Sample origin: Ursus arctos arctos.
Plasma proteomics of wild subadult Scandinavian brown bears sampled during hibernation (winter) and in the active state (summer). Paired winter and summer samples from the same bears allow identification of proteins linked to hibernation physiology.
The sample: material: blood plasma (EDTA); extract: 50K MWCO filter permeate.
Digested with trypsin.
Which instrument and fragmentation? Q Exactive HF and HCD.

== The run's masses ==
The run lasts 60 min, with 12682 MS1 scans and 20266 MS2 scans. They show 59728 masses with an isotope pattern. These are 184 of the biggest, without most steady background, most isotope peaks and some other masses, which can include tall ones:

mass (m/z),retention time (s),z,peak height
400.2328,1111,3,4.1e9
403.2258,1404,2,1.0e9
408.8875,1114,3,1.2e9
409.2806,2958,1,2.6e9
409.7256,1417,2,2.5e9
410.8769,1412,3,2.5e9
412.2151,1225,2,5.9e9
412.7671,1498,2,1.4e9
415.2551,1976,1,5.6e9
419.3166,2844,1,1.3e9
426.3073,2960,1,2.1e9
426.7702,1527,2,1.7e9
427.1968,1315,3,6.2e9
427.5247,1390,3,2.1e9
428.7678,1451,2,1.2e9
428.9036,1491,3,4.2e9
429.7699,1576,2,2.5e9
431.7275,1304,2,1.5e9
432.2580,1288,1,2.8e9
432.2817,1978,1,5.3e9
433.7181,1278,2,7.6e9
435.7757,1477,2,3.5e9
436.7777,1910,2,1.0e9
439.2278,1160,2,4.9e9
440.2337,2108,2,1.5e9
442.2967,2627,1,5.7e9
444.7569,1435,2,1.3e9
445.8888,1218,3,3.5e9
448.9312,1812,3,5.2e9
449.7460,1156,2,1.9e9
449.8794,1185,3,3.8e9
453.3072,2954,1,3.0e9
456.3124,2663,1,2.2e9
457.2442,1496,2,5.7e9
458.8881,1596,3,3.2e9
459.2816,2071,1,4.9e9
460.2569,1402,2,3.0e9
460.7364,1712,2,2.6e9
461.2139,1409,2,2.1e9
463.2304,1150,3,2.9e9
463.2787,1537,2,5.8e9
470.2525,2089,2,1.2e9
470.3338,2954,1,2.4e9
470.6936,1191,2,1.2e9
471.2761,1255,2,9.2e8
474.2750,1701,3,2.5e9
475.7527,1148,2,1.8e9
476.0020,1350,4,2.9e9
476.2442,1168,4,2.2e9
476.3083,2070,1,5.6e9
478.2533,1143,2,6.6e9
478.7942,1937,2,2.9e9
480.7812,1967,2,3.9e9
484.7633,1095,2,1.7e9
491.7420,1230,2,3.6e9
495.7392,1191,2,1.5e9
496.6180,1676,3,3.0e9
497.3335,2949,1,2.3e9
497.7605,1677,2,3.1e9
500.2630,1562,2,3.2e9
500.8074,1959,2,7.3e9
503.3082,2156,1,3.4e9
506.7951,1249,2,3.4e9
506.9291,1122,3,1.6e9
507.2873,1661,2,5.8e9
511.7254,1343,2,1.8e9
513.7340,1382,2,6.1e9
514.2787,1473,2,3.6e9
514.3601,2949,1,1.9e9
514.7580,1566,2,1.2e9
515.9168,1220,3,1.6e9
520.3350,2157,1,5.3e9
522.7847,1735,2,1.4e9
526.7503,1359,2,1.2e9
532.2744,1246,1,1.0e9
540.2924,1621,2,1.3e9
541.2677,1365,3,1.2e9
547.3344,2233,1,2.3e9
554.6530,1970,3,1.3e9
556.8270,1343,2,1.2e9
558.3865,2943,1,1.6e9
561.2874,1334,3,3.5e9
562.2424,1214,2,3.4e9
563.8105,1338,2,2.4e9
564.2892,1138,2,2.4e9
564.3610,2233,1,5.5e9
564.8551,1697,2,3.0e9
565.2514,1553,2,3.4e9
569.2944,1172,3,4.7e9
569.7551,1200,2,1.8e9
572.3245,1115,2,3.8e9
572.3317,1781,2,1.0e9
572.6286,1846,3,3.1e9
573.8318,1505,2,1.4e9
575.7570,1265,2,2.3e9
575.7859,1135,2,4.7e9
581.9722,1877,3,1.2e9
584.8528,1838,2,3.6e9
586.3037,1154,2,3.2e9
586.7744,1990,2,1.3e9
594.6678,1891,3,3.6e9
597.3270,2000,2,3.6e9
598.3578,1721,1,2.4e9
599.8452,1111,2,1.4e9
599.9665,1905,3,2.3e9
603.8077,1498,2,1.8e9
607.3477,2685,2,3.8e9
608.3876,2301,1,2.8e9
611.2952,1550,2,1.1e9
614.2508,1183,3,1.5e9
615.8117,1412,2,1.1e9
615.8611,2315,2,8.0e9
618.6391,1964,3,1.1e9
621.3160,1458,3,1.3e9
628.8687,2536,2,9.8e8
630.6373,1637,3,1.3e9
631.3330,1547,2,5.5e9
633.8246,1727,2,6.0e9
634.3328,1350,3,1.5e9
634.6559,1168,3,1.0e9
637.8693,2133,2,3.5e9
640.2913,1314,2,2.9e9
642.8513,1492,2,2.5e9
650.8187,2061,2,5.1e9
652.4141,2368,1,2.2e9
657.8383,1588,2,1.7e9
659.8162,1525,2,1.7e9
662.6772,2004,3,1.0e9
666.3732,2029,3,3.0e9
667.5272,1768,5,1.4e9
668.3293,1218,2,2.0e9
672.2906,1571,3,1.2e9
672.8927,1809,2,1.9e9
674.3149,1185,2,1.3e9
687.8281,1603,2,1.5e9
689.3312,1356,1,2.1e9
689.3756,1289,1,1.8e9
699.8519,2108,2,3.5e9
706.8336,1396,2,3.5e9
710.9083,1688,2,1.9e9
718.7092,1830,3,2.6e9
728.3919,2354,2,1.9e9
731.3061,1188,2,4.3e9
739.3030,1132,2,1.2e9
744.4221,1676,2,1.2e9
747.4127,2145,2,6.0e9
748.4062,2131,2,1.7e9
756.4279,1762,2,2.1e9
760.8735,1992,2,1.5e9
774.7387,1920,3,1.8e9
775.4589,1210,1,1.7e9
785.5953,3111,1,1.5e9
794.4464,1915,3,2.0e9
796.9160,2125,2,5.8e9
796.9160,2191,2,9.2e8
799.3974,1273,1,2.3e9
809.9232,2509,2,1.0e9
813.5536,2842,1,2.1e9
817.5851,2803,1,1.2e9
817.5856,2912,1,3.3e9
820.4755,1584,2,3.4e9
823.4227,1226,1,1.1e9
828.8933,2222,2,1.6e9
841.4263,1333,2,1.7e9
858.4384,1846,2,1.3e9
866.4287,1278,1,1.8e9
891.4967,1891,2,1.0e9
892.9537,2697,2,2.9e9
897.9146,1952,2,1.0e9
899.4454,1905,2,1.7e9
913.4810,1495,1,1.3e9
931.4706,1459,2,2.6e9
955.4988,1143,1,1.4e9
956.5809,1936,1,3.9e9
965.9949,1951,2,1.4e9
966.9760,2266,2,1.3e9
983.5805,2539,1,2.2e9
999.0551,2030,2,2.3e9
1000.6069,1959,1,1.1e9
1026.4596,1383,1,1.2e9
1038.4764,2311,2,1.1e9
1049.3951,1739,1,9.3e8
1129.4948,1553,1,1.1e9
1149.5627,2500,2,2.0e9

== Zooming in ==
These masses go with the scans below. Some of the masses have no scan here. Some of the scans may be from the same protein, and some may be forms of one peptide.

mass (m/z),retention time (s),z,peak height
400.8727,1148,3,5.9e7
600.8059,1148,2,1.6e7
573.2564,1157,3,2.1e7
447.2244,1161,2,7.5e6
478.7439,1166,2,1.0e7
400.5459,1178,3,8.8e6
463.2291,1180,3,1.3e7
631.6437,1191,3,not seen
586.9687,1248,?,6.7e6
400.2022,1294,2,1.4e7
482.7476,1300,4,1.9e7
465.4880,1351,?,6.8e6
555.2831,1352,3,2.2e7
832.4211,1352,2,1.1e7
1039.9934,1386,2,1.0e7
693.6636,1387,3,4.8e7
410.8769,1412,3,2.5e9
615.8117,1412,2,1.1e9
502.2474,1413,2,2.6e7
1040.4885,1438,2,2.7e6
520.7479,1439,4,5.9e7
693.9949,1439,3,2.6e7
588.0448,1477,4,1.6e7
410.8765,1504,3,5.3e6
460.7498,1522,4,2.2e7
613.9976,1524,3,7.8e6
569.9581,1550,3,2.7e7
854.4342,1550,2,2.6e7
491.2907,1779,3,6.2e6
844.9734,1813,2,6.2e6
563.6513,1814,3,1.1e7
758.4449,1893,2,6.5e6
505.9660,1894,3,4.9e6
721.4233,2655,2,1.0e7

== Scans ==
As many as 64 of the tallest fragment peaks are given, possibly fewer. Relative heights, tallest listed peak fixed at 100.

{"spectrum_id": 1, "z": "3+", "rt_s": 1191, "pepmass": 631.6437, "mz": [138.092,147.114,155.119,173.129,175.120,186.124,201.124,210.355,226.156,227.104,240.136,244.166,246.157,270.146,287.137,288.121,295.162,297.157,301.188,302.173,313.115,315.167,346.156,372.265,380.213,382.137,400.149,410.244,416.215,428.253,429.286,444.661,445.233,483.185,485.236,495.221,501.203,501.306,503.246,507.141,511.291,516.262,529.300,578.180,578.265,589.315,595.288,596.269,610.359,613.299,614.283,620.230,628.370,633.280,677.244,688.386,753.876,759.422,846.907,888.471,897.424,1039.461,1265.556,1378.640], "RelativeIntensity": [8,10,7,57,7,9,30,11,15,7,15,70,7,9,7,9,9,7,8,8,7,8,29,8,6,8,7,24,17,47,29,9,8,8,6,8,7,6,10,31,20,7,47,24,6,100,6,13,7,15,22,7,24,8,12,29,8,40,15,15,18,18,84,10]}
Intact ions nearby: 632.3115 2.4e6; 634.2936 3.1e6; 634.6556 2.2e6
Explained peaks: 147.11 -> y1 +K, 244.17 -> y2 +P, 372.27 -> y3 +K, 429.29 -> y4 +G, 589.32 -> y5 +C(cam), 295.16 -> y5^2, 688.39 -> y6 +V, 759.42 -> y7 +A, 380.21 -> y7^2, 888.47 -> y8 +E, 1039.46 -> y9 +C(triox), 1265.56 -> y11 +PE, 633.28 -> y11^2, 1378.64 -> y12 +L, 753.88 -> y13^2 +K, 846.91 -> y15^2 +GE, 897.42 -> y16^2 +T, 201.12 -> b2 +VT, 628.37 -> b6, 226.16 -> y2-H2O, 240.14 -> b3-H2O, 610.36 -> b6-H2O, 173.13 -> a2, 186.12 -> GK internal, 227.10 -> PE internal, 288.12 -> TGE internal, 297.16 -> GEK-H2O internal, 315.17 -> GEK internal, 346.16 -> C(cam)GK internal, 416.22 -> TGEK internal, 428.25 -> GEKL internal, 507.14 -> PEC(triox)E internal, 578.18 -> PEC(triox)EA internal, 677.24 -> PEC(triox)EAV internal
Plausible peptides:
1. VTGEKLPEC(triox)EAVC(cam)GKPK: 90%
From: Haptoglobin (A0A452S2W8, Ursus americanus)

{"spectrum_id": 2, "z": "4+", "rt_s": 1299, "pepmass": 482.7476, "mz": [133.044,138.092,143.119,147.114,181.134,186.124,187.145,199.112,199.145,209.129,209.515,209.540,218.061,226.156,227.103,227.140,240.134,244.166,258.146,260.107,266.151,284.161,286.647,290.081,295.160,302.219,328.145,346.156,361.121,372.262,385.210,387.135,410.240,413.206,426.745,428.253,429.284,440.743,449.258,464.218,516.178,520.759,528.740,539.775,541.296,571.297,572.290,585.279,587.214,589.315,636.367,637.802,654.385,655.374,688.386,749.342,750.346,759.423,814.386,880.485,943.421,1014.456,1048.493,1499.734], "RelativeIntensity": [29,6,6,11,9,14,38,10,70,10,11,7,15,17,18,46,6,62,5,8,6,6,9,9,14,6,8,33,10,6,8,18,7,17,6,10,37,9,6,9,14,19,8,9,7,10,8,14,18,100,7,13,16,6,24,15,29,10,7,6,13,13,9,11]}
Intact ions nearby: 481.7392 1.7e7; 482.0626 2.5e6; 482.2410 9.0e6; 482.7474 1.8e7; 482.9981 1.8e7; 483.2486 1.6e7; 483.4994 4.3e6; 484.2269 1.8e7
Compared with scan 1, the neutral mass is about 35.05 Da heavier. Shared peaks include that scan's y1, y2, y3, y4, y5, y5^2, y6 and y7.
Explained peaks: 147.11 -> y1 +K, 244.17 -> y2 +P, 372.26 -> y3 +K, 429.28 -> y4 +G, 589.32 -> y5 +C(cam), 295.16 -> y5^2, 688.39 -> y6 +V, 759.42 -> y7 +A, 1048.49 -> y9 +C(cam)E, 637.80 -> y11^2 +PE, 227.14 -> b2 +(+26)-VT, 284.16 -> b3 +G, 413.21 -> b4 +E, 541.30 -> b5 +K, 654.39 -> b6 +L, 880.49 -> b8 +PE, 440.74 -> b8^2, 520.76 -> b9^2 +C(cam), 585.28 -> b10^2 +E, 750.35 -> b13^2 +AVC(cam), 226.16 -> y2-H2O, 572.29 -> y5-NH3, 286.65 -> y5-NH3^2, 814.39 -> y14-NH3^2, 209.13 -> b2-H2O, 266.15 -> b3-H2O, 636.37 -> b6-H2O, 199.15 -> a2, 385.21 -> a4, 186.12 -> GK internal, 218.06 -> C(cam)G internal, 227.10 -> PE internal, 240.13 -> EK-H2O internal, 258.15 -> EK internal, 260.11 -> VC(cam) internal, 290.08 -> EC(cam) internal, 346.16 -> C(cam)GK internal, 361.12 -> C(cam)EA internal, 387.14 -> PEC(cam) internal, 428.25 -> GEKL internal, 516.18 -> PEC(cam)E internal, 587.21 -> PEC(cam)EA internal, 133.04 -> imm(C(cam))
Plausible peptides:
1. (+26)-VTGEKLPEC(cam)EAVC(cam)GKPK: 80%
From: Haptoglobin (A0A452S2W8, Ursus americanus), if the peptide is right

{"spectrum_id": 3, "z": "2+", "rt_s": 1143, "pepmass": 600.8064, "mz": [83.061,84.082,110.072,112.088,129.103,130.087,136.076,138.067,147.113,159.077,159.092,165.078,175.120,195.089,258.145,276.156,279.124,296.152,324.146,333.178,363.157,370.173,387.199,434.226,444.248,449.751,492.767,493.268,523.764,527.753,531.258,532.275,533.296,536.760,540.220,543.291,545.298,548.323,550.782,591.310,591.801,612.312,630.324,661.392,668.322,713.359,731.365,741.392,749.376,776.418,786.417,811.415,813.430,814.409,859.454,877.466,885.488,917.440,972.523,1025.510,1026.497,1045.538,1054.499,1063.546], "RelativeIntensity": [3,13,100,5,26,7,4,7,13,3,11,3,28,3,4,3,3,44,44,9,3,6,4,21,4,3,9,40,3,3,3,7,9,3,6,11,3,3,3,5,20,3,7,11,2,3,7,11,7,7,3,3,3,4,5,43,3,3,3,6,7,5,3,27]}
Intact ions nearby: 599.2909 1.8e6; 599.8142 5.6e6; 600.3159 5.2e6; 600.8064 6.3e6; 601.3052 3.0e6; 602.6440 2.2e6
Explained peaks: 147.11 -> y1 +K, 276.16 -> y2 +E, 333.18 -> y3 +G, 434.23 -> y4 +T, 533.30 -> y5 +V, 661.39 -> y6 +K, 776.42 -> y7 +N(deam), 877.47 -> y8 +T, 1063.55 -> y9 +W, 532.28 -> y9^2, 324.15 -> b2 +HW, 540.22 -> b4 +TN(deam), 668.32 -> b5 +K, 1054.50 -> b9, 527.75 -> b9^2, 129.10 -> y1-H2O, 130.09 -> y1-NH3, 258.15 -> y2-H2O, 859.45 -> y8-H2O, 1045.54 -> y9-H2O, 523.76 -> y9-NH3^2, 749.38 -> b6-H2O, 296.15 -> a2, 1026.50 -> a9, 591.80 -> prec-H2O^2, 159.08 -> TG internal, 444.25 -> TN(deam)KV internal, 531.26 -> WTN(deam)K internal, 84.08 -> imm(K-NH3), 110.07 -> imm(H), 159.09 -> imm(W)
Plausible peptides:
1. HWTN(deam)KVTGEK: 99%
From: Haptoglobin (A0A452S2W8, Ursus americanus)

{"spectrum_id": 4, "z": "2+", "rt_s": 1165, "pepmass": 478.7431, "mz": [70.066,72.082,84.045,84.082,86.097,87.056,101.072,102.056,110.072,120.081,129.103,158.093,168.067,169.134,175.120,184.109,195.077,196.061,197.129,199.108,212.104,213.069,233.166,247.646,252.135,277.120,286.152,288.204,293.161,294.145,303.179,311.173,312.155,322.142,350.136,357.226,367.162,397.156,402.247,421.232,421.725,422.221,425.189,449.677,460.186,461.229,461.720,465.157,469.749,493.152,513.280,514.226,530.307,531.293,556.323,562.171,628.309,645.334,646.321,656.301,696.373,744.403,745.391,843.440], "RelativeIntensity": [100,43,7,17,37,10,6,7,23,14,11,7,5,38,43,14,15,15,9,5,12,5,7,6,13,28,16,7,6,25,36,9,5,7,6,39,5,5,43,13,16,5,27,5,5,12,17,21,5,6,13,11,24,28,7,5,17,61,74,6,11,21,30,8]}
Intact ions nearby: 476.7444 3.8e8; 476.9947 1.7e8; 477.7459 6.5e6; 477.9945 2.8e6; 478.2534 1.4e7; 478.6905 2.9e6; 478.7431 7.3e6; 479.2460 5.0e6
Explained peaks: 175.12 -> y1 +R, 303.18 -> y2 +Q, 402.25 -> y3 +V, 530.31 -> y4 +Q, 645.33 -> y5 +D, 744.40 -> y6 +V, 421.23 -> y7^2 +P, 312.16 -> b3 +N(deam)PV, 158.09 -> y1-NH3, 286.15 -> y2-NH3, 513.28 -> y4-NH3, 628.31 -> y5-NH3, 195.08 -> b2-H2O, 196.06 -> b2-NH3, 294.15 -> b3-H2O, 169.13 -> PV-CO internal, 197.13 -> PV internal, 70.07 -> imm(P), 72.08 -> imm(V), 84.05 -> imm(Q-NH3), 101.07 -> imm(Q)
Plausible peptides:
1. N(deam)PVDQVQR: 45%
2. NPVDQ(deam)VQR: 40%
3. NPVDQVQR at M+1: 10%
From: Haptoglobin (A0A452S2W8, Ursus americanus)

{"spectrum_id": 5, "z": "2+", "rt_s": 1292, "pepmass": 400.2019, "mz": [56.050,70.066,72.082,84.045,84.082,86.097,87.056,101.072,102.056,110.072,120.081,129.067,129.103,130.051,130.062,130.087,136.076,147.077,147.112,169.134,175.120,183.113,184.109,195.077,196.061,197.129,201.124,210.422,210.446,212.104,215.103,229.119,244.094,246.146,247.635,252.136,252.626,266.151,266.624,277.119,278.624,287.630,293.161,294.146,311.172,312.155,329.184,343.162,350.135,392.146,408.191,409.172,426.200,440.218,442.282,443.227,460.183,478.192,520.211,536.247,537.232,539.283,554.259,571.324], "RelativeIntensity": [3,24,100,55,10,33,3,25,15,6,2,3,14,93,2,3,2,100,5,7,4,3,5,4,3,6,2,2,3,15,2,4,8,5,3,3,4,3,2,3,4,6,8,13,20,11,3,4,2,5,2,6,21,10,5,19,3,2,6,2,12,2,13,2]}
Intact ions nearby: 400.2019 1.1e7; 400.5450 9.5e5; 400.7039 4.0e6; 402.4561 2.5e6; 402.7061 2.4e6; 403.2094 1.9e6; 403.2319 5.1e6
Explained peaks: 147.08 -> y1 +Q, 246.15 -> y2 +V, 212.10 -> b2 +NP, 311.17 -> b3 +V, 426.20 -> b4 +D, 554.26 -> b5 +Q, 129.07 -> y1-H2O, 130.05 -> y1-NH3, 229.12 -> y2-NH3, 195.08 -> b2-NH3, 293.16 -> b3-H2O, 294.15 -> b3-NH3, 408.19 -> b4-H2O, 409.17 -> b4-NH3, 536.25 -> b5-H2O, 537.23 -> b5-NH3, 87.06 -> a1, 184.11 -> a2, 169.13 -> PV-CO internal, 197.13 -> PV internal, 215.10 -> VD internal, 244.09 -> DQ internal, 312.16 -> PVD internal, 343.16 -> VDQ internal, 440.22 -> PVDQ internal, 539.28 -> PVDQV internal, 70.07 -> imm(P), 72.08 -> imm(V), 84.05 -> imm(Q-NH3), 101.07 -> imm(Q)
Plausible peptides:
1. NPVDQVQ: 95%
From: Haptoglobin (A0A452S2W8, Ursus americanus)

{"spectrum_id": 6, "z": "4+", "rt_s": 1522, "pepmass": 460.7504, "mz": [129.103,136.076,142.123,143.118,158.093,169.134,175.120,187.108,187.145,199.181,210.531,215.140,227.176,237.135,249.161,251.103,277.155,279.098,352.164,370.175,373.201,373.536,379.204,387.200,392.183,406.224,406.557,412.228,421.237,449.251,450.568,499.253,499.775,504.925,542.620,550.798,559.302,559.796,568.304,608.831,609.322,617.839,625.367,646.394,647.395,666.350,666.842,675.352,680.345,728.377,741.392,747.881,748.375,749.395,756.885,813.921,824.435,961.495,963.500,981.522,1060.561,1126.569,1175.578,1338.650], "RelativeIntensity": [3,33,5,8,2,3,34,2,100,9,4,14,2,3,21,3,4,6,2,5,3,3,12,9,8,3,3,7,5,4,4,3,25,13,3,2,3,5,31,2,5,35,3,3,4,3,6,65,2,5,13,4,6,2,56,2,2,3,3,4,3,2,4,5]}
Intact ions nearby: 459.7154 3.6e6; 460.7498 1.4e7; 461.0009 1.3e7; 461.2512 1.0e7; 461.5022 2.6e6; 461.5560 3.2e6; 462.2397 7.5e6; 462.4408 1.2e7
Explained peaks: 175.12 -> y1 +R, 387.20 -> y3 +PD, 741.39 -> y7, 449.25 -> y8^2 +R, 499.78 -> y9^2 +T, 568.30 -> y10^2 +H, 379.20 -> y10^3, 617.84 -> y11^2 +V, 412.23 -> y11^3, 675.35 -> y12^2 +D, 450.57 -> y12^3, 756.89 -> y13^2 +Y, 504.93 -> y13^3, 542.62 -> y14^3 +I, 215.14 -> b2 +TL, 158.09 -> y1-NH3, 370.18 -> y3-NH3, 981.52 -> y9-NH3, 559.30 -> y10-H2O^2, 559.80 -> y10-NH3^2, 608.83 -> y11-H2O^2, 609.32 -> y11-NH3^2, 666.35 -> y12-H2O^2, 666.84 -> y12-NH3^2, 747.88 -> y13-H2O^2, 748.38 -> y13-NH3^2, 824.44 -> b7-H2O, 187.15 -> a2, 199.18 -> LI-CO internal, 227.18 -> LI internal, 237.14 -> VH internal, 249.16 -> IY-CO internal, 251.10 -> YD-CO internal, 277.16 -> IY internal, 279.10 -> YD internal, 352.16 -> DVH internal, 392.18 -> IYD internal, 136.08 -> imm(Y)
Plausible peptides:
1. TLIYDVHTRPSGIPDR: 75%

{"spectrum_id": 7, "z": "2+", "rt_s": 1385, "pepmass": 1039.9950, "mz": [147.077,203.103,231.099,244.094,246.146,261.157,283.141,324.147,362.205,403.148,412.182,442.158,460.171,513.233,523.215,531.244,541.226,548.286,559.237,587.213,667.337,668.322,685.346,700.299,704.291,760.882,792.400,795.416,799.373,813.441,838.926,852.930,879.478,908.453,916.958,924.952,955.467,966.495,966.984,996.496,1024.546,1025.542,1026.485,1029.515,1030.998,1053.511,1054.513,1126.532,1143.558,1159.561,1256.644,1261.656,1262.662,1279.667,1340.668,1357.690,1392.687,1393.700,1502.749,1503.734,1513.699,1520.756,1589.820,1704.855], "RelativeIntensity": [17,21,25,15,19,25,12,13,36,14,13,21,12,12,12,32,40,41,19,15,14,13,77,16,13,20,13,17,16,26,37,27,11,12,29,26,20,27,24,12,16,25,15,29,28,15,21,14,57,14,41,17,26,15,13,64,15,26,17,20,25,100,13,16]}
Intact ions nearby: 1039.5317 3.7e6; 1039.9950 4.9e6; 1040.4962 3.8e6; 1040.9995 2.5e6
Explained peaks: 261.16 -> y2 +NK, 362.21 -> y3 +T, 548.29 -> y4 +W, 685.35 -> y5 +H, 813.44 -> y6 +K, 1029.52 -> y8 +SE, 1143.56 -> y9 +N, 1256.64 -> y10 +L, 1357.69 -> y11 +T, 1520.76 -> y12 +Y, 760.88 -> y12^2, 838.93 -> y14^2 +GV, 924.95 -> y16^2 +GD, 231.10 -> b2 +TE, 403.15 -> b4 +GD, 460.17 -> b5 +G, 559.24 -> b6 +V, 667.34 -> y5-H2O, 668.32 -> y5-NH3, 1126.53 -> y9-NH3, 1340.67 -> y11-NH3, 1502.75 -> y12-H2O, 1503.73 -> y12-NH3, 442.16 -> b5-H2O, 541.23 -> b6-H2O, 704.29 -> b7-H2O, 1513.70 -> b14-H2O, 203.10 -> a2, 531.24 -> a6, 1031.00 -> prec-H2O^2, 324.15 -> HW internal
Plausible peptides:
1. TEGDGVYTLNSEKHWTNK: 99%
From: Haptoglobin (A0A452S2W8, Ursus americanus)

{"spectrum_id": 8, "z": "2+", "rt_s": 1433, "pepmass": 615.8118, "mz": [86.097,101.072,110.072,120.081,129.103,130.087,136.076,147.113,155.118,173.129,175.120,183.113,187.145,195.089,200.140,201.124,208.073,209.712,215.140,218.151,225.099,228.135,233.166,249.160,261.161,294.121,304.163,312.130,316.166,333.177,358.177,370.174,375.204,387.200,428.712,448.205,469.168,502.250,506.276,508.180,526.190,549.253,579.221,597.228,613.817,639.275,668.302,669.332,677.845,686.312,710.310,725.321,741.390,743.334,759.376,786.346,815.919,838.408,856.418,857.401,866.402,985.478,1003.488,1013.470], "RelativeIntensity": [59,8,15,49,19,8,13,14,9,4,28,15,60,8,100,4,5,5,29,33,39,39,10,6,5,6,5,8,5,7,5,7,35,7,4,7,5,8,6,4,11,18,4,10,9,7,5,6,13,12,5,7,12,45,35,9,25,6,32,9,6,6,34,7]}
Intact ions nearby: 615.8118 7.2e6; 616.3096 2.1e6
Explained peaks: 147.11 -> y1 +K, 218.15 -> y2 +A, 333.18 -> y3 +D, 448.21 -> y4 +D, 549.25 -> y5 +T, 686.31 -> y6 +H, 743.33 -> y7 +G, 856.42 -> y8 +L, 428.71 -> y8^2, 1003.49 -> y9 +F, 502.25 -> y9^2, 228.14 -> b2 +NL, 375.20 -> b3 +F, 1013.47 -> b9, 129.10 -> y1-H2O, 130.09 -> y1-NH3, 201.12 -> y2-NH3, 668.30 -> y6-H2O, 725.32 -> y7-H2O, 838.41 -> y8-H2O, 985.48 -> y9-H2O, 358.18 -> b3-NH3, 200.14 -> a2, 195.09 -> GH internal, 233.17 -> LF-CO internal, 261.16 -> LF internal, 469.17 -> HTDD internal, 86.10 -> imm(L/I), 110.07 -> imm(H), 120.08 -> imm(F)
Plausible peptides:
1. NLFLGHTDDAK: 99%
From: Haptoglobin (A0A452S2W8, Ursus americanus)

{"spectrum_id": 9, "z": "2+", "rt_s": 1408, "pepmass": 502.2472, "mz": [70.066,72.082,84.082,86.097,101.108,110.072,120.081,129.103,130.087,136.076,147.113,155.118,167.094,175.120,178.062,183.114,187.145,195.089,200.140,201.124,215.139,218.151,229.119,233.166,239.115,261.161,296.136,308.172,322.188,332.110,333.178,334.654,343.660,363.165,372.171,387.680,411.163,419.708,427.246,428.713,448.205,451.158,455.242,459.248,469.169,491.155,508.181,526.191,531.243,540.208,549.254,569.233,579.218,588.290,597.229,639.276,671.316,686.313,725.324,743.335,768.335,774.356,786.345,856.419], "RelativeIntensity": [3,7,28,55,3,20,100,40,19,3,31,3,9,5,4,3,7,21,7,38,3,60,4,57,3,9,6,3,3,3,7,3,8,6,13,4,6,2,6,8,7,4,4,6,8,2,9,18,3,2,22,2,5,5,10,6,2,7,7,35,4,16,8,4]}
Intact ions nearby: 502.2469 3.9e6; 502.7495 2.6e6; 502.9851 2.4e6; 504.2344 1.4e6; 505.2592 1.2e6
Against scan 8, the neutral mass is about 227.13 Da lighter. The two peak together, so the shorter may have broken off the longer in the ion source. Recurring here: that scan's y2, y3, y4, y5, y6, y7, y8 and y8^2. Shifted by that mass: that scan's b9 to 786.35 (b7 here).
Explained peaks: 147.11 -> y1 +K, 218.15 -> y2 +A, 333.18 -> y3 +D, 448.21 -> y4 +D, 549.25 -> y5 +T, 686.31 -> y6 +H, 343.66 -> y6^2, 743.34 -> y7 +G, 372.17 -> y7^2, 856.42 -> y8 +L, 428.71 -> y8^2, 261.16 -> b2 +FL, 455.24 -> b4 +GH, 671.32 -> b6 +TD, 786.35 -> b7 +D, 129.10 -> y1-H2O, 130.09 -> y1-NH3, 200.14 -> y2-H2O, 201.12 -> y2-NH3, 531.24 -> y5-H2O, 334.65 -> y6-H2O^2, 725.32 -> y7-H2O, 363.17 -> y7-H2O^2, 419.71 -> y8-H2O^2, 768.34 -> b7-H2O, 233.17 -> a2, 427.25 -> a4, 167.09 -> GH-CO internal, 195.09 -> GH internal, 239.12 -> HT internal, 296.14 -> GHT internal, 308.17 -> LGH internal, 332.11 -> TDD internal, 411.16 -> GHTD internal, 469.17 -> HTDD internal, 84.08 -> imm(K-NH3), 86.10 -> imm(L/I), 101.11 -> imm(K), 110.07 -> imm(H), 120.08 -> imm(F)
Plausible peptides:
1. FLGHTDDAK: 99%
From: Haptoglobin (A0A452S2W8, Ursus americanus)

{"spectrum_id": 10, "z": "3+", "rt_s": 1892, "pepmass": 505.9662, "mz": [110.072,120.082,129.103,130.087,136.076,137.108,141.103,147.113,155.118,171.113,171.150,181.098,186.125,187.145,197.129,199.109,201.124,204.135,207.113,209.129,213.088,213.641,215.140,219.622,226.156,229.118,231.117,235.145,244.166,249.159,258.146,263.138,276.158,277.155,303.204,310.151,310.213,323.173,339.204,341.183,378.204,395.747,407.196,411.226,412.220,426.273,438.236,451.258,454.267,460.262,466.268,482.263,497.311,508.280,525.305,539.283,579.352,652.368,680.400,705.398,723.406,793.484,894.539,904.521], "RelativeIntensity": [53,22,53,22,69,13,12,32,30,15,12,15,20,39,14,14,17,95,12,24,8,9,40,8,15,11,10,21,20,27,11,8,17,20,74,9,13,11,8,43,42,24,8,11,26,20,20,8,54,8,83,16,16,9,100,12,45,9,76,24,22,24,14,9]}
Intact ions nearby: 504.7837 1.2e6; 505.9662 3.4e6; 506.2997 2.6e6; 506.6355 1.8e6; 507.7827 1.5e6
Explained peaks: 147.11 -> y1 +K, 204.14 -> y2 +G, 303.20 -> y3 +V, 466.27 -> y4 +Y, 579.35 -> y5 +L, 680.40 -> y6 +T, 793.48 -> y7 +L, 894.54 -> y8 +T, 226.16 -> b2 +(+26)-AK, 341.18 -> b3 +D, 454.27 -> b4 +I, 525.31 -> b5 +A, 723.41 -> b7 +PT, 129.10 -> y1-H2O, 130.09 -> y1-NH3, 186.13 -> y2-H2O, 209.13 -> b2-NH3, 323.17 -> b3-H2O, 508.28 -> b5-NH3, 705.40 -> b7-H2O, 426.27 -> a4, 497.31 -> a5, 171.11 -> PT-CO internal, 181.10 -> PT-H2O internal, 187.15 -> TL-CO internal, 197.13 -> TL-H2O internal, 199.11 -> PT internal, 201.12 -> DI-CO internal, 215.14 -> TL internal, 229.12 -> DI internal, 235.15 -> YV-CO internal, 249.16 -> LY-CO internal, 263.14 -> YV internal, 277.16 -> LY internal, 378.20 -> TLY internal, 136.08 -> imm(Y)
Plausible peptides:
1. (+26)-AKDIAPTLTLYVGK: 85%
From: Haptoglobin (A0A452S2W8, Ursus americanus)

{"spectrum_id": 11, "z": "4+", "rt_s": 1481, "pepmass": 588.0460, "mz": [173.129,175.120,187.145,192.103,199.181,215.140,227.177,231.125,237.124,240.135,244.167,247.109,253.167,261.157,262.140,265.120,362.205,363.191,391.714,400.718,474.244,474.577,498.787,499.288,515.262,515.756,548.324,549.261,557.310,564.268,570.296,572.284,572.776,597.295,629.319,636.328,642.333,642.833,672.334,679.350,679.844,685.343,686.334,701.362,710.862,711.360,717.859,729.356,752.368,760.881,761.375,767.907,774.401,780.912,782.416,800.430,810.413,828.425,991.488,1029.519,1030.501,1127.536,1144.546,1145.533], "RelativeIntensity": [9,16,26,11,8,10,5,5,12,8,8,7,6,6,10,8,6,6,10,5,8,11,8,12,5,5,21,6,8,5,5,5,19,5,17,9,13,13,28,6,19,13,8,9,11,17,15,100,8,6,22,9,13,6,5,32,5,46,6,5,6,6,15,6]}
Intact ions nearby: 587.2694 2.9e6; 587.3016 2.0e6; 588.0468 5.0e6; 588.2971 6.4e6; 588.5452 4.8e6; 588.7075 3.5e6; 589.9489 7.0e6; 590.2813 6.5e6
Against scan 7, this peptide measures about 270.18 Da heavier. Recurring here: that scan's y2, y3, y5 and y8.
Explained peaks: 261.16 -> y2 +NK, 362.21 -> y3 +T, 685.34 -> y5 +HW, 1029.52 -> y8 +SEK, 515.26 -> y8^2, 1144.55 -> y9 +N(deam), 572.78 -> y9^2, 629.32 -> y10^2 +L, 679.84 -> y11^2 +T, 761.38 -> y12^2 +Y, 557.31 -> b5, 672.33 -> b6 +D, 729.36 -> b7 +G, 828.43 -> b8 +V, 991.49 -> b9 +Y, 564.27 -> y9-NH3^2, 752.37 -> y12-H2O^2, 253.17 -> b2-NH3, 810.41 -> b8-H2O, 701.36 -> a7, 800.43 -> a8, 187.15 -> TL-CO internal, 215.14 -> TL internal, 237.12 -> YT-CO internal, 247.11 -> YT-H2O internal, 265.12 -> YT internal
Plausible peptides:
1. LRTEGDGVYTLN(deam)SEKHWTNK: 60%
2. LRTEGDGVYTLNSEKHWTN(deam)K: 30%
The site of the modification is ambiguous.
From: Haptoglobin (A0A452S2W8, Ursus americanus)

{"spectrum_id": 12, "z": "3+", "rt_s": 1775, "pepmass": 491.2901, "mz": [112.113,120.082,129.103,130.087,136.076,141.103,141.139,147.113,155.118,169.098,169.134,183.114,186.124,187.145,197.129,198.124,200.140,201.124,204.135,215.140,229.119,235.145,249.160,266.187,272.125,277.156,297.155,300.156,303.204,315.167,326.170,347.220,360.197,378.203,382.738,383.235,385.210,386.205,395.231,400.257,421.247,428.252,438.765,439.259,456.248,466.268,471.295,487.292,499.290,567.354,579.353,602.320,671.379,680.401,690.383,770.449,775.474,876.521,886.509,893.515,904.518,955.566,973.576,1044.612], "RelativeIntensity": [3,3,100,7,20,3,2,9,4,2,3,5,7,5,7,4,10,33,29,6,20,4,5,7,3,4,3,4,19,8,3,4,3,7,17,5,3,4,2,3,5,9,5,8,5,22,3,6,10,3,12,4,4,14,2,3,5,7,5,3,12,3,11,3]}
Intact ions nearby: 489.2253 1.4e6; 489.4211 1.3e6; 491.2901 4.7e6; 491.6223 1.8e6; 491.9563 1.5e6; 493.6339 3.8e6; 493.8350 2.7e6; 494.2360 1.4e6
Against scan 10, this peptide measures about 44.03 Da lighter. The peaks in common include that scan's y1, y2, y3, y4, y5 and y6.
Explained peaks: 147.11 -> y1 +K, 204.14 -> y2 +G, 303.20 -> y3 +V, 466.27 -> y4 +Y, 579.35 -> y5 +L, 680.40 -> y6 +T, 876.52 -> y8 +T(-h2o)L, 438.77 -> y8^2, 973.58 -> y9 +P, 487.29 -> y9^2, 1044.61 -> y10 +A, 200.14 -> b2 +AK, 315.17 -> b3 +D, 428.25 -> b4 +I, 499.29 -> b5 +A, 893.52 -> b9, 129.10 -> y1-H2O, 130.09 -> y1-NH3, 186.12 -> y2-H2O, 775.47 -> y7-H2O, 955.57 -> y9-H2O, 183.11 -> b2-NH3, 297.16 -> b3-H2O, 400.26 -> a4, 471.30 -> a5, 300.16 -> DIA internal, 378.20 -> TLY internal, 395.23 -> PT(-h2o)LT internal, 671.38 -> PT(-h2o)LTLY internal, 136.08 -> imm(Y)
Plausible peptides:
1. AKDIAPT(-h2o)LTLYVGK: 70%
2. AKDIAPTLT(-h2o)LYVGK: 5%
The site of the modification is ambiguous.
From: Haptoglobin (A0A452S2W8, Ursus americanus), if the peptide is right

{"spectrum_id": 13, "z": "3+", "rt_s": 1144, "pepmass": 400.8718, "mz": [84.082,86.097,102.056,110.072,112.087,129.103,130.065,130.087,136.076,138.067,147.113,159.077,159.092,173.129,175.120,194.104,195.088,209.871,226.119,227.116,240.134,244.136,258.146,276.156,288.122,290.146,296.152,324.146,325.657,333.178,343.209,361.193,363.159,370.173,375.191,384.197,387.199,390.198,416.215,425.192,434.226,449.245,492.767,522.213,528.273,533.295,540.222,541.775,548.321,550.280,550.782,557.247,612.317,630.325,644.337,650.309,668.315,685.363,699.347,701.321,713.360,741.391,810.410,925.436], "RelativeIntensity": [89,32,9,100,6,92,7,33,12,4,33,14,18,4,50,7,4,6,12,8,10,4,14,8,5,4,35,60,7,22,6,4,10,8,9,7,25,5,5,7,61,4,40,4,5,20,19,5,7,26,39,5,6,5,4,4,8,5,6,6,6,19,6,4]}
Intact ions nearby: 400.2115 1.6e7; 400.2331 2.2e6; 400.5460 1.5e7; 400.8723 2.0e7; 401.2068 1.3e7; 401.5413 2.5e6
Same neutral mass as scan 3, at another charge and at about the same time. The peaks in common include that scan's b2, b4, b5, y1, y2, y3, y4 and y5.
Explained peaks: 147.11 -> y1 +K, 276.16 -> y2 +E, 333.18 -> y3 +G, 434.23 -> y4 +T, 533.30 -> y5 +V, 324.15 -> b2 +HW, 425.19 -> b3 +T, 540.22 -> b4 +N(deam), 668.32 -> b5 +K, 384.20 -> b6^2 +V, 129.10 -> y1-H2O, 130.09 -> y1-NH3, 258.15 -> y2-H2O, 416.22 -> y4-H2O, 522.21 -> b4-H2O, 650.31 -> b5-H2O, 325.66 -> b5-H2O^2, 375.19 -> b6-H2O^2, 296.15 -> a2, 159.08 -> TG internal, 288.12 -> TGE internal, 84.08 -> imm(K-NH3), 102.06 -> imm(E), 110.07 -> imm(H), 159.09 -> imm(W)
Plausible peptides:
1. HWTN(deam)KVTGEK: 99%
From: Haptoglobin (A0A452S2W8, Ursus americanus)

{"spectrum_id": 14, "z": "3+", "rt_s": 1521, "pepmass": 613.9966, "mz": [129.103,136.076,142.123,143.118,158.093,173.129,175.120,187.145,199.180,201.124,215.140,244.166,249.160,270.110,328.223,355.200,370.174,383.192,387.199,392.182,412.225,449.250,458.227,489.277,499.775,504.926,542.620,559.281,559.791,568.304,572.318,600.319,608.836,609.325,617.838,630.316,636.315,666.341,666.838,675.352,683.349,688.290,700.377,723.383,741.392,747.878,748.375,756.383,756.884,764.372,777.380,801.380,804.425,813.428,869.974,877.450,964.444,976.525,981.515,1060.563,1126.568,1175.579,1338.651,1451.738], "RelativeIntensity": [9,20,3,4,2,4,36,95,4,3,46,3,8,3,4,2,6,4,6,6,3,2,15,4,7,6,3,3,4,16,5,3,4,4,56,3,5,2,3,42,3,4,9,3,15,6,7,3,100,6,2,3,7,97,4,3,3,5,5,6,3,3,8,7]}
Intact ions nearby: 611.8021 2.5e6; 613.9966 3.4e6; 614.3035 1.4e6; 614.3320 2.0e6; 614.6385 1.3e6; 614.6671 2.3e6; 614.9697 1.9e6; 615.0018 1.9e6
Explained peaks: 175.12 -> y1 +R, 387.20 -> y3 +PD, 741.39 -> y7, 449.25 -> y8^2 +R, 499.78 -> y9^2 +T, 568.30 -> y10^2 +H, 617.84 -> y11^2 +V, 675.35 -> y12^2 +D, 756.88 -> y13^2 +Y, 504.93 -> y13^3, 813.43 -> y14^2 +I, 542.62 -> y14^3, 869.97 -> y15^2 +L, 215.14 -> b2 +TL, 328.22 -> b3 +I, 158.09 -> y1-NH3, 370.17 -> y3-NH3, 723.38 -> y7-H2O, 981.52 -> y9-NH3, 559.79 -> y10-NH3^2, 608.84 -> y11-H2O^2, 609.33 -> y11-NH3^2, 666.34 -> y12-H2O^2, 666.84 -> y12-NH3^2, 747.88 -> y13-H2O^2, 748.38 -> y13-NH3^2, 804.43 -> y14-H2O^2, 187.15 -> a2, 355.20 -> PSGI internal, 383.19 -> GIPD internal, 392.18 -> IYD internal, 136.08 -> imm(Y)
Plausible peptides:
1. TLIYDVHTRPSGIPDR: 75%

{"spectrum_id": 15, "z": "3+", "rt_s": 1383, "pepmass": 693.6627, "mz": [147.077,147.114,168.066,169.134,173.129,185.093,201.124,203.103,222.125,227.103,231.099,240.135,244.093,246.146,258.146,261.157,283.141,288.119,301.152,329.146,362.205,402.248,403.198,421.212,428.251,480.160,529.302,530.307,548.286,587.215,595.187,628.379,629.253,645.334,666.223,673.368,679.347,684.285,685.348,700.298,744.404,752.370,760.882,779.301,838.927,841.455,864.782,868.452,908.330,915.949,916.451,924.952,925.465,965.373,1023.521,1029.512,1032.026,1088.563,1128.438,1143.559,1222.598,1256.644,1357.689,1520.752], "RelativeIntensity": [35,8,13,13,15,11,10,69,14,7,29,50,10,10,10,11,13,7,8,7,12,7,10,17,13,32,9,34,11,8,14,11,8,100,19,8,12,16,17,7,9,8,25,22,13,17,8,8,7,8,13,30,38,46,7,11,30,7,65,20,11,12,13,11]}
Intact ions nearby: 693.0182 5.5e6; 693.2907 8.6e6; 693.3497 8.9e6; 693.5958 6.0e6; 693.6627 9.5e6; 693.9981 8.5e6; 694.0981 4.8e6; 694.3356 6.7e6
The same neutral mass as scan 7, at another charge and at about the same time. Recurring here: scan 7's y8, y9, y10, y11, y12, y12^2, y14^2 and y16^2.
Explained peaks: 147.11 -> y1 +K, 261.16 -> y2 +N, 362.21 -> y3 +T, 548.29 -> y4 +W, 685.35 -> y5 +H, 1029.51 -> y8 +SEK, 1143.56 -> y9 +N, 1256.64 -> y10 +L, 1357.69 -> y11 +T, 679.35 -> y11^2, 1520.75 -> y12 +Y, 760.88 -> y12^2, 838.93 -> y14^2 +GV, 924.95 -> y16^2 +GD, 231.10 -> b2 +TE, 288.12 -> b3 +G, 925.47 -> y7-NH3, 752.37 -> y12-NH3^2, 915.95 -> y16-H2O^2, 203.10 -> a2, 329.15 -> GDGV internal, 421.21 -> GVYT internal, 916.45 -> y16-H2O^2 iso1
Plausible peptides:
1. TEGDGVYTLNSEKHWTNK: 90%
From: Haptoglobin (A0A452S2W8, Ursus americanus)

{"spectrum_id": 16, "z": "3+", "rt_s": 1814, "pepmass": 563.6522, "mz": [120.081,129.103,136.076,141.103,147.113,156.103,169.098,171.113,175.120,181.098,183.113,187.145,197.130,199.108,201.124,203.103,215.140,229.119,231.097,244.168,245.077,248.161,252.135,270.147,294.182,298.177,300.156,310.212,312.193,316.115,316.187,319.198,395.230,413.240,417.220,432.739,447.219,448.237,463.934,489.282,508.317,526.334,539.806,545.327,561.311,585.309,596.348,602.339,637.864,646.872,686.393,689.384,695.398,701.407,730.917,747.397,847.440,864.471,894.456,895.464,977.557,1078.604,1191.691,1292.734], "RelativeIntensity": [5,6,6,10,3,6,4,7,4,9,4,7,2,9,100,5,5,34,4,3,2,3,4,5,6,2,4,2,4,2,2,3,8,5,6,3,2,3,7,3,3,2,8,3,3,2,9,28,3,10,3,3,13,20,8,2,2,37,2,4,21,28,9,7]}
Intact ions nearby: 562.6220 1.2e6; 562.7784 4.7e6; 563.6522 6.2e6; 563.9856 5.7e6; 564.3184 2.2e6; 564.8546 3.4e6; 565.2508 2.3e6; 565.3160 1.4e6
Explained peaks: 175.12 -> y1 +R, 417.22 -> y3 +NQ, 602.34 -> y5 +GK, 701.41 -> y6 +V, 864.47 -> y7 +Y, 432.74 -> y7^2, 977.56 -> y8 +L, 489.28 -> y8^2, 1078.60 -> y9 +T, 539.81 -> y9^2, 1191.69 -> y10 +L, 596.35 -> y10^2, 1292.73 -> y11 +T, 646.87 -> y11^2, 695.40 -> y12^2 +P, 463.93 -> y12^3, 730.92 -> y13^2 +A, 229.12 -> b2 +DI, 300.16 -> b3 +A, 585.31 -> y5-NH3, 847.44 -> y7-NH3, 637.86 -> y11-H2O^2, 686.39 -> y12-H2O^2, 201.12 -> a2, 141.10 -> AP-CO internal, 169.10 -> AP internal, 171.11 -> PT-CO internal, 181.10 -> PT-H2O internal, 187.15 -> TL-CO internal, 197.13 -> TL-H2O internal, 199.11 -> PT internal, 215.14 -> TL internal, 252.14 -> APT-H2O internal, 270.15 -> APT internal, 294.18 -> PTL-H2O internal, 298.18 -> TLT-H2O internal, 312.19 -> PTL internal, 316.19 -> TLT internal, 413.24 -> PTLT internal, 689.38 -> PTLTLY internal, 136.08 -> imm(Y)
Plausible peptides:
1. DIAPTLTLYVGKNQR: 99%
From: Haptoglobin (A0A452S2W8, Ursus americanus)

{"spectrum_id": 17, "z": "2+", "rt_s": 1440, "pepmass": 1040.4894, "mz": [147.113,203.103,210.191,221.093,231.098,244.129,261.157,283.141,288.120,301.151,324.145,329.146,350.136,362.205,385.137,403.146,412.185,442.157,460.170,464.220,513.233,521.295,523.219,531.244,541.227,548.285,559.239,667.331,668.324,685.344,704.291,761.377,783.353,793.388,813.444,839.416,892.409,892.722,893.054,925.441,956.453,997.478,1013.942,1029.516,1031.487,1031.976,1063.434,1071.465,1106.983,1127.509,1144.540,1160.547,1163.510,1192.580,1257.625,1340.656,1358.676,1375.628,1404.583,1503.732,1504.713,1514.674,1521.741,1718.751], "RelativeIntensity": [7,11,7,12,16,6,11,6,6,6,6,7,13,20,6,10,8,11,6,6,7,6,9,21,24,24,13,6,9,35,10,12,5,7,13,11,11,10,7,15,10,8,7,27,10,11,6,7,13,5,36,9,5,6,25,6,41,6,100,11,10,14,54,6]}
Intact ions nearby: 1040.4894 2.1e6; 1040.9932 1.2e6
Compared with scan 7, this peptide measures about 0.99 Da heavier. The peaks in common include scan 7's b5, b6, y2, y3, y4, y5, y6 and y8. Shifted by that mass, divided by the ion's charge: that scan's y9 to 1144.54, y10 to 1257.63, y11 to 1358.68, y12 to 1521.74, y12^2 to 761.38.
Explained peaks: 147.11 -> y1 +K, 261.16 -> y2 +N, 362.21 -> y3 +T, 548.29 -> y4 +W, 685.34 -> y5 +H, 813.44 -> y6 +K, 1029.52 -> y8 +SE, 1144.54 -> y9 +N(deam), 1257.63 -> y10 +L, 1358.68 -> y11 +T, 1521.74 -> y12 +Y, 761.38 -> y12^2, 839.42 -> y14^2 +GV, 925.44 -> y16^2 +GD, 231.10 -> b2 +TE, 288.12 -> b3 +G, 403.15 -> b4 +D, 460.17 -> b5 +G, 559.24 -> b6 +V, 244.13 -> y2-NH3, 667.33 -> y5-H2O, 668.32 -> y5-NH3, 1127.51 -> y9-NH3, 1340.66 -> y11-H2O, 1503.73 -> y12-H2O, 1504.71 -> y12-NH3, 385.14 -> b4-H2O, 442.16 -> b5-H2O, 541.23 -> b6-H2O, 704.29 -> b7-H2O, 1514.67 -> b14-H2O, 203.10 -> a2, 531.24 -> a6, 1031.49 -> prec-H2O^2, 1031.98 -> prec-NH3^2, 324.15 -> HW internal, 329.15 -> GDGV internal
Plausible peptides:
1. TEGDGVYTLN(deam)SEKHWTNK: 99%
From: Haptoglobin (A0A452S2W8, Ursus americanus)

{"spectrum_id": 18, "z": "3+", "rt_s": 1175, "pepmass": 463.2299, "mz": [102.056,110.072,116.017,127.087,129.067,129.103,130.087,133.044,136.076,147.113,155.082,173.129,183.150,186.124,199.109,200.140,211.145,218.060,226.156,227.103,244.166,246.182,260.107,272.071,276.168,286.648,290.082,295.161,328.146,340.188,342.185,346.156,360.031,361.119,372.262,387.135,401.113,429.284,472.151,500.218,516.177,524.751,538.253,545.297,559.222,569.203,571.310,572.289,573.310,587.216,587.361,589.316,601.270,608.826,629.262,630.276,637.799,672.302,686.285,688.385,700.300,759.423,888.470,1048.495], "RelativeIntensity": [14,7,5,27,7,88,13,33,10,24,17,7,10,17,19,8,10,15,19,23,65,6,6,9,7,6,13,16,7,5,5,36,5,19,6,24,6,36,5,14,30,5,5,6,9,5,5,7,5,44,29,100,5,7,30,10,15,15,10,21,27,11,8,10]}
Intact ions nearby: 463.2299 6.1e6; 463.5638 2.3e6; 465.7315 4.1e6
Compared with scan 1, the neutral mass is about 505.24 Da lighter. The peaks in common include scan 1's y2, y3, y4, y5, y5^2, y6, y7 and y8.
Explained peaks: 147.11 -> y1 +K, 244.17 -> y2 +P, 372.26 -> y3 +K, 429.28 -> y4 +G, 589.32 -> y5 +C(cam), 295.16 -> y5^2, 688.39 -> y6 +V, 759.42 -> y7 +A, 888.47 -> y8 +E, 1048.50 -> y9 +C(cam), 524.75 -> y9^2, 637.80 -> y11^2 +PE, 211.15 -> b2 +LP, 340.19 -> b3 +E, 500.22 -> b4 +C(cam), 629.26 -> b5 +E, 700.30 -> b6 +A, 129.10 -> y1-H2O, 130.09 -> y1-NH3, 226.16 -> y2-H2O, 572.29 -> y5-NH3, 286.65 -> y5-NH3^2, 183.15 -> a2, 601.27 -> a5, 672.30 -> a6, 186.12 -> GK internal, 199.11 -> PE-CO internal, 218.06 -> C(cam)G internal, 227.10 -> PE internal, 260.11 -> VC(cam) internal, 272.07 -> EC(cam)-H2O internal, 290.08 -> EC(cam) internal, 346.16 -> C(cam)GK internal, 361.12 -> C(cam)EA internal, 387.14 -> PEC(cam) internal, 516.18 -> PEC(cam)E internal, 587.22 -> PEC(cam)EA internal, 686.29 -> PEC(cam)EAV internal, 102.06 -> imm(E), 133.04 -> imm(C(cam))
Plausible peptides:
1. LPEC(cam)EAVC(cam)GKPK: 99%
From: Haptoglobin (A0A452S2W8, Ursus americanus)

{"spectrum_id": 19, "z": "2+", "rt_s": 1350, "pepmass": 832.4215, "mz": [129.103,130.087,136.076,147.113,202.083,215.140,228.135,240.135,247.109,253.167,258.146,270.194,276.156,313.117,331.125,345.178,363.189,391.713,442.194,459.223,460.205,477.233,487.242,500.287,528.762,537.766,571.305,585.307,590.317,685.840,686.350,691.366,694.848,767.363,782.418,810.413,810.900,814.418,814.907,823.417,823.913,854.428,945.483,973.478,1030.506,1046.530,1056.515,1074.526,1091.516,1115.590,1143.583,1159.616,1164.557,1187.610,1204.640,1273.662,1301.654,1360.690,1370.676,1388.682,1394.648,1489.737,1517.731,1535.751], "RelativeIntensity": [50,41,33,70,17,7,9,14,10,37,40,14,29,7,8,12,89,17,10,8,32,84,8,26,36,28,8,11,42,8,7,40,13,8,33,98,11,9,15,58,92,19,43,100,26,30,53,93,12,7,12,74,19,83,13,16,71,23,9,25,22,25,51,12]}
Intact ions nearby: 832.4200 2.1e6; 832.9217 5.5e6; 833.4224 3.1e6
Explained peaks: 147.11 -> y1 +K, 276.16 -> y2 +E, 363.19 -> y3 +S, 477.23 -> y4 +N, 590.32 -> y5 +L, 691.37 -> y6 +T, 854.43 -> y7 +Y, 1164.56 -> y11, 1394.65 -> y13 +TE, 270.19 -> b2 +LR, 500.29 -> b4 +TE, 810.41 -> b8, 973.48 -> b9 +Y, 487.24 -> b9^2, 1074.53 -> b10 +T, 537.77 -> b10^2, 1187.61 -> b11 +L, 1301.65 -> b12 +N, 1388.68 -> b13 +S, 694.85 -> b13^2, 1517.73 -> b14 +E, 129.10 -> y1-H2O, 130.09 -> y1-NH3, 258.15 -> y2-H2O, 345.18 -> y3-H2O, 459.22 -> y4-H2O, 460.21 -> y4-NH3, 767.36 -> y14-NH3^2, 253.17 -> b2-NH3, 1056.52 -> b10-H2O, 528.76 -> b10-H2O^2, 585.31 -> b11-H2O^2, 1370.68 -> b13-H2O, 685.84 -> b13-H2O^2, 782.42 -> a8, 945.48 -> a9, 1046.53 -> a10, 1159.62 -> a11, 1273.66 -> a12, 1360.69 -> a13, 1489.74 -> a14, 823.42 -> prec-H2O^2, 823.91 -> prec-NH3^2, 202.08 -> NS internal, 215.14 -> TL internal, 228.14 -> LN internal, 313.12 -> NSE-H2O internal, 331.13 -> NSE internal, 136.08 -> imm(Y)
Plausible peptides:
1. LRTEGD(-h2o)GVYTLNSEK: 85%
From: Haptoglobin (A0A452S2W8, Ursus americanus)

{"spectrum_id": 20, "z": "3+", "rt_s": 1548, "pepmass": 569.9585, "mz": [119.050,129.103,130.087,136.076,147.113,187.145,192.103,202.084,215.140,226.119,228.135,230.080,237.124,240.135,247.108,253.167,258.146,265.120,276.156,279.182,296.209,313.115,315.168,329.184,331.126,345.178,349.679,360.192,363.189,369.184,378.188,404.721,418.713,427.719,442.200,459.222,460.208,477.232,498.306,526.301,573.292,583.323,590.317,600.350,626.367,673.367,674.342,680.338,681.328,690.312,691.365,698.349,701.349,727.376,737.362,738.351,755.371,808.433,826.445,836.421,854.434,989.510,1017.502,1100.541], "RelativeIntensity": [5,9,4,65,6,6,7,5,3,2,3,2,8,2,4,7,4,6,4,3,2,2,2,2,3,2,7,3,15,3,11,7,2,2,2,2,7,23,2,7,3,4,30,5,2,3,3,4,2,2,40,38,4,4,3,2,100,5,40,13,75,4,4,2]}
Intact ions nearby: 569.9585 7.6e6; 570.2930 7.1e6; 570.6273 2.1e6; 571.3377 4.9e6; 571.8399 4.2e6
Compared with scan 19, this peptide measures about 44.03 Da heavier. The peaks in common include that scan's y1, y2, y3, y4, y5 and y6. Moved by the same mass: scan 19's b8 to 854.43, b9 to 1017.50.
Explained peaks: 147.11 -> y1 +K, 276.16 -> y2 +E, 363.19 -> y3 +S, 477.23 -> y4 +N, 590.32 -> y5 +L, 691.37 -> y6 +T, 296.21 -> b2 +(+26)-LR, 526.30 -> b4 +TE, 583.32 -> b5 +G, 698.35 -> b6 +D, 349.68 -> b6^2, 755.37 -> b7 +G, 378.19 -> b7^2, 854.43 -> b8 +V, 427.72 -> b8^2, 1017.50 -> b9 +Y, 129.10 -> y1-H2O, 130.09 -> y1-NH3, 258.15 -> y2-H2O, 345.18 -> y3-H2O, 459.22 -> y4-H2O, 460.21 -> y4-NH3, 573.29 -> y5-NH3, 674.34 -> y6-NH3, 279.18 -> b2-NH3, 680.34 -> b6-H2O, 681.33 -> b6-NH3, 737.36 -> b7-H2O, 738.35 -> b7-NH3, 369.18 -> b7-H2O^2, 836.42 -> b8-H2O, 1100.54 -> b10-H2O, 498.31 -> a4, 727.38 -> a7, 826.45 -> a8, 989.51 -> a9, 187.15 -> TL-CO internal, 202.08 -> NS internal, 215.14 -> TL internal, 228.14 -> LN internal, 230.08 -> GDG internal, 237.12 -> YT-CO internal, 247.11 -> YT-H2O internal, 265.12 -> YT internal, 313.12 -> NSE-H2O internal, 315.17 -> LNS internal, 329.18 -> TLN internal, 331.13 -> NSE internal, 136.08 -> imm(Y)
Plausible peptides:
1. (+26)-LRTEGDGVYTLNSEK: 90%
From: Haptoglobin (A0A452S2W8, Ursus americanus)

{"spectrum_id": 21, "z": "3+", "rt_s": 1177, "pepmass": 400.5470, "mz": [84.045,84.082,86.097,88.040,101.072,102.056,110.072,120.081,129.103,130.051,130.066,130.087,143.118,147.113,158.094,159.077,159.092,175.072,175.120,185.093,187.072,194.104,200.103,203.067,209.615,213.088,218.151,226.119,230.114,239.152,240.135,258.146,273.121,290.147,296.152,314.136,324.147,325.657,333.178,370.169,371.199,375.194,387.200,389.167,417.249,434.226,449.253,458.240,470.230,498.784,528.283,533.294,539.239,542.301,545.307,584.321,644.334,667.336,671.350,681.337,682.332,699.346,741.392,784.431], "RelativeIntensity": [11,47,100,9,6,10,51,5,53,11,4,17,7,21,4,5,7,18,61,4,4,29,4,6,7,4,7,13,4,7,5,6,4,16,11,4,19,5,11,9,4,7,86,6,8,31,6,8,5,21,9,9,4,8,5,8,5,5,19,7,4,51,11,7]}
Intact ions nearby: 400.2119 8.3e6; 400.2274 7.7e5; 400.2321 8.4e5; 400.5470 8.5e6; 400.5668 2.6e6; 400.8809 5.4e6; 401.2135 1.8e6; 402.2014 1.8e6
Relative to scan 13, this peptide measures about 0.97 Da lighter. Shared peaks include scan 13's b2, y1, y3, y4 and y5. Moved by the same mass: scan 13's b4 to 539.24, b5 to 667.34.
Explained peaks: 147.11 -> y1 +K, 333.18 -> y3 +GE, 434.23 -> y4 +T, 533.29 -> y5 +V, 324.15 -> b2 +HW, 539.24 -> b4 +TN, 667.34 -> b5 +K, 129.10 -> y1-H2O, 130.09 -> y1-NH3, 258.15 -> y2-H2O, 130.07 -> y2-NH3^2, 325.66 -> b5-NH3^2, 375.19 -> b6-NH3^2, 296.15 -> a2, 84.05 -> imm(E-H2O), 84.08 -> imm(K-NH3), 102.06 -> imm(E), 110.07 -> imm(H), 159.09 -> imm(W)
Plausible peptides:
1. HWTNKVTGEK: 99%
From: Haptoglobin (A0A452S2W8, Ursus americanus)

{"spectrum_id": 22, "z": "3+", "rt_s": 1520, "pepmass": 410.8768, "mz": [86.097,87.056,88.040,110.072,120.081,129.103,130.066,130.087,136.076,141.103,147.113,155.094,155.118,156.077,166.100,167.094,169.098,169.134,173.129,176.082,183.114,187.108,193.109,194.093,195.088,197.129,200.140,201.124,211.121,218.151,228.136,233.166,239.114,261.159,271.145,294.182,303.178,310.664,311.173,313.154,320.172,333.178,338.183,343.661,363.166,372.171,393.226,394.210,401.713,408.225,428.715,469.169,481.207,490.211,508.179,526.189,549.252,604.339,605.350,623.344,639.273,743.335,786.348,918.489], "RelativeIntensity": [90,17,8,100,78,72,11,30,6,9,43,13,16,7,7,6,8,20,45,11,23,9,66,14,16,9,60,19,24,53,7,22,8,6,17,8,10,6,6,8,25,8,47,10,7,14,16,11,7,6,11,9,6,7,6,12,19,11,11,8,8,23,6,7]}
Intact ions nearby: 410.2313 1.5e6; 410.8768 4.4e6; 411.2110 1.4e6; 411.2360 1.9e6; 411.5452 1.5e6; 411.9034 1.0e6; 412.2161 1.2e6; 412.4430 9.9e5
Same neutral mass as scan 8, at another charge. The peaks in common include scan 8's b2, y1, y2, y3, y5, y7 and y8^2.
Explained peaks: 147.11 -> y1 +K, 218.15 -> y2 +A, 333.18 -> y3 +D, 167.09 -> y3^2, 549.25 -> y5 +TD, 343.66 -> y6^2 +H, 743.34 -> y7 +G, 372.17 -> y7^2, 428.72 -> y8^2 +L, 228.14 -> b2 +NL, 129.10 -> y1-H2O, 130.09 -> y1-NH3, 201.12 -> y2-NH3, 363.17 -> y7-H2O^2, 87.06 -> a1, 200.14 -> a2, 195.09 -> GH internal, 211.12 -> HT-CO internal, 233.17 -> LF-CO internal, 239.11 -> HT internal, 261.16 -> LF internal, 469.17 -> HTDD internal, 86.10 -> imm(L/I), 88.04 -> imm(D), 110.07 -> imm(H), 120.08 -> imm(F)
Plausible peptides:
1. NLFLGHTDDAK: 99%
From: Haptoglobin (A0A452S2W8, Ursus americanus)

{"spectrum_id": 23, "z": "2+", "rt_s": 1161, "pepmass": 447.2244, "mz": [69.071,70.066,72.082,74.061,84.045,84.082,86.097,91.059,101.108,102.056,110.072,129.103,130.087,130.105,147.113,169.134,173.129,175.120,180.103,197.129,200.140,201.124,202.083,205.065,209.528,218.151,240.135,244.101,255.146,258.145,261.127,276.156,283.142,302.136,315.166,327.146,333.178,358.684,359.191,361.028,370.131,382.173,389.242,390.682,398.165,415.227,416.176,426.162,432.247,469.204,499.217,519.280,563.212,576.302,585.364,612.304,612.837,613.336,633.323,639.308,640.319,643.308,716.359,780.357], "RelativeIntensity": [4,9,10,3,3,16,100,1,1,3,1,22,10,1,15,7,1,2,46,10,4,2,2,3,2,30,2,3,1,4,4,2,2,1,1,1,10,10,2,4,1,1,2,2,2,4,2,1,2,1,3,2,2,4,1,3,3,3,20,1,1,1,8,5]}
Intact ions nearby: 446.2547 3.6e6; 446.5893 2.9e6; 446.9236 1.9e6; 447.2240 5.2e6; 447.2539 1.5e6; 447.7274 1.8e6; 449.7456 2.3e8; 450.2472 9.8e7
Explained peaks: 147.11 -> y1 +K, 218.15 -> y2 +A, 333.18 -> y3 +D, 432.25 -> y4 +V, 519.28 -> y5 +S, 576.30 -> y6 +G, 633.32 -> y7 +G, 780.36 -> y8 +M(ox), 390.68 -> y8^2, 261.13 -> b2 +IM(ox), 129.10 -> y1-H2O, 130.09 -> y1-NH3, 200.14 -> y2-H2O, 201.12 -> y2-NH3, 315.17 -> y3-H2O, 716.36 -> y8-CH4SO, 358.68 -> y8-CH4SO^2, 382.17 -> y8-NH3^2, 197.13 -> b2-CH4SO, 612.30 -> b7-CH4SO, 415.23 -> prec-CH4SO^2, 202.08 -> GGS internal, 205.07 -> M(ox)G internal, 302.14 -> SVD internal, 72.08 -> imm(V), 84.08 -> imm(K-NH3), 86.10 -> imm(L/I), 101.11 -> imm(K), 130.11 -> y1-H2O iso1
Plausible peptides:
1. IM(ox)GGSVDAK: 99%
From: Haptoglobin (A0A452S2W8, Ursus americanus)

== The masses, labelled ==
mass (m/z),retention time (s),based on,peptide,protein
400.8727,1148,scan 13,HWTN(deam)KVTGEK,Haptoglobin (A0A452S2W8)
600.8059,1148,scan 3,HWTN(deam)KVTGEK,Haptoglobin (A0A452S2W8)
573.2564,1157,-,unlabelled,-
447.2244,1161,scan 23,IM(ox)GGSVDAK,Haptoglobin (A0A452S2W8)
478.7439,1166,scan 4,N(deam)PVDQVQR (modification uncertain),Haptoglobin (A0A452S2W8)
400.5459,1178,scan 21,HWTNKVTGEK,Haptoglobin (A0A452S2W8)
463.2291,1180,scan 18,LPEC(cam)EAVC(cam)GKPK,Haptoglobin (A0A452S2W8)
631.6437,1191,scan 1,VTGEKLPEC(triox)EAVC(cam)GKPK,Haptoglobin (A0A452S2W8)
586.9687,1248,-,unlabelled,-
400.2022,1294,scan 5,NPVDQVQ,Haptoglobin (A0A452S2W8)
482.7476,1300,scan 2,(+26)-VTGEKLPEC(cam)EAVC(cam)GKPK (uncertain),"Haptoglobin (A0A452S2W8), if the peptide is right"
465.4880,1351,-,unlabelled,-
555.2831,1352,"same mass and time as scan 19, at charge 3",LRTEGD(-h2o)GVYTLNSEK,Haptoglobin (A0A452S2W8)
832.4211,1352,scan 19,LRTEGD(-h2o)GVYTLNSEK,Haptoglobin (A0A452S2W8)
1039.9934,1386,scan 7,TEGDGVYTLNSEKHWTNK,Haptoglobin (A0A452S2W8)
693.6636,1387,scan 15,TEGDGVYTLNSEKHWTNK,Haptoglobin (A0A452S2W8)
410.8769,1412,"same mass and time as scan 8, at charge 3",NLFLGHTDDAK,Haptoglobin (A0A452S2W8)
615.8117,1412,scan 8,NLFLGHTDDAK,Haptoglobin (A0A452S2W8)
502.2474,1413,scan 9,FLGHTDDAK,Haptoglobin (A0A452S2W8)
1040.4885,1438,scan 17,TEGDGVYTLN(deam)SEKHWTNK,Haptoglobin (A0A452S2W8)
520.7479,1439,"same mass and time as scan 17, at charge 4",TEGDGVYTLN(deam)SEKHWTNK,Haptoglobin (A0A452S2W8)
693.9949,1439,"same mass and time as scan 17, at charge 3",TEGDGVYTLN(deam)SEKHWTNK,Haptoglobin (A0A452S2W8)
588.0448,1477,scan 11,LRTEGDGVYTLN(deam)SEKHWTNK (site uncertain),Haptoglobin (A0A452S2W8)
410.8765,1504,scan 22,NLFLGHTDDAK,Haptoglobin (A0A452S2W8)
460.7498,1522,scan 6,TLIYDVHTRPSGIPDR (uncertain),-
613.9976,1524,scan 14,TLIYDVHTRPSGIPDR (uncertain),-
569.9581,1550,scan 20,(+26)-LRTEGDGVYTLNSEK,Haptoglobin (A0A452S2W8)
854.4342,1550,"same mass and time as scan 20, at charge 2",(+26)-LRTEGDGVYTLNSEK,Haptoglobin (A0A452S2W8)
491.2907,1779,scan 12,AKDIAPT(-h2o)LTLYVGK (uncertain),"Haptoglobin (A0A452S2W8), if the peptide is right"
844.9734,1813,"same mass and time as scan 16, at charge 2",DIAPTLTLYVGKNQR,Haptoglobin (A0A452S2W8)
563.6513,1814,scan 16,DIAPTLTLYVGKNQR,Haptoglobin (A0A452S2W8)
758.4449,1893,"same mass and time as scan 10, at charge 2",(+26)-AKDIAPTLTLYVGK,Haptoglobin (A0A452S2W8)
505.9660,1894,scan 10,(+26)-AKDIAPTLTLYVGK,Haptoglobin (A0A452S2W8)
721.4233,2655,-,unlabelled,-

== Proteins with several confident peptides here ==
- Scans 1, 3, 4, 5, 7, 8, 9, 10, 11, 13, 15, 16, 17, 18, 19, 20, 21, 22 and 23: 13 peptides of Haptoglobin (A0A452S2W8, Ursus americanus). These scans cover residues 57-110 and 143-170 of its 346 residues. Scans 2 and 12 may belong here too.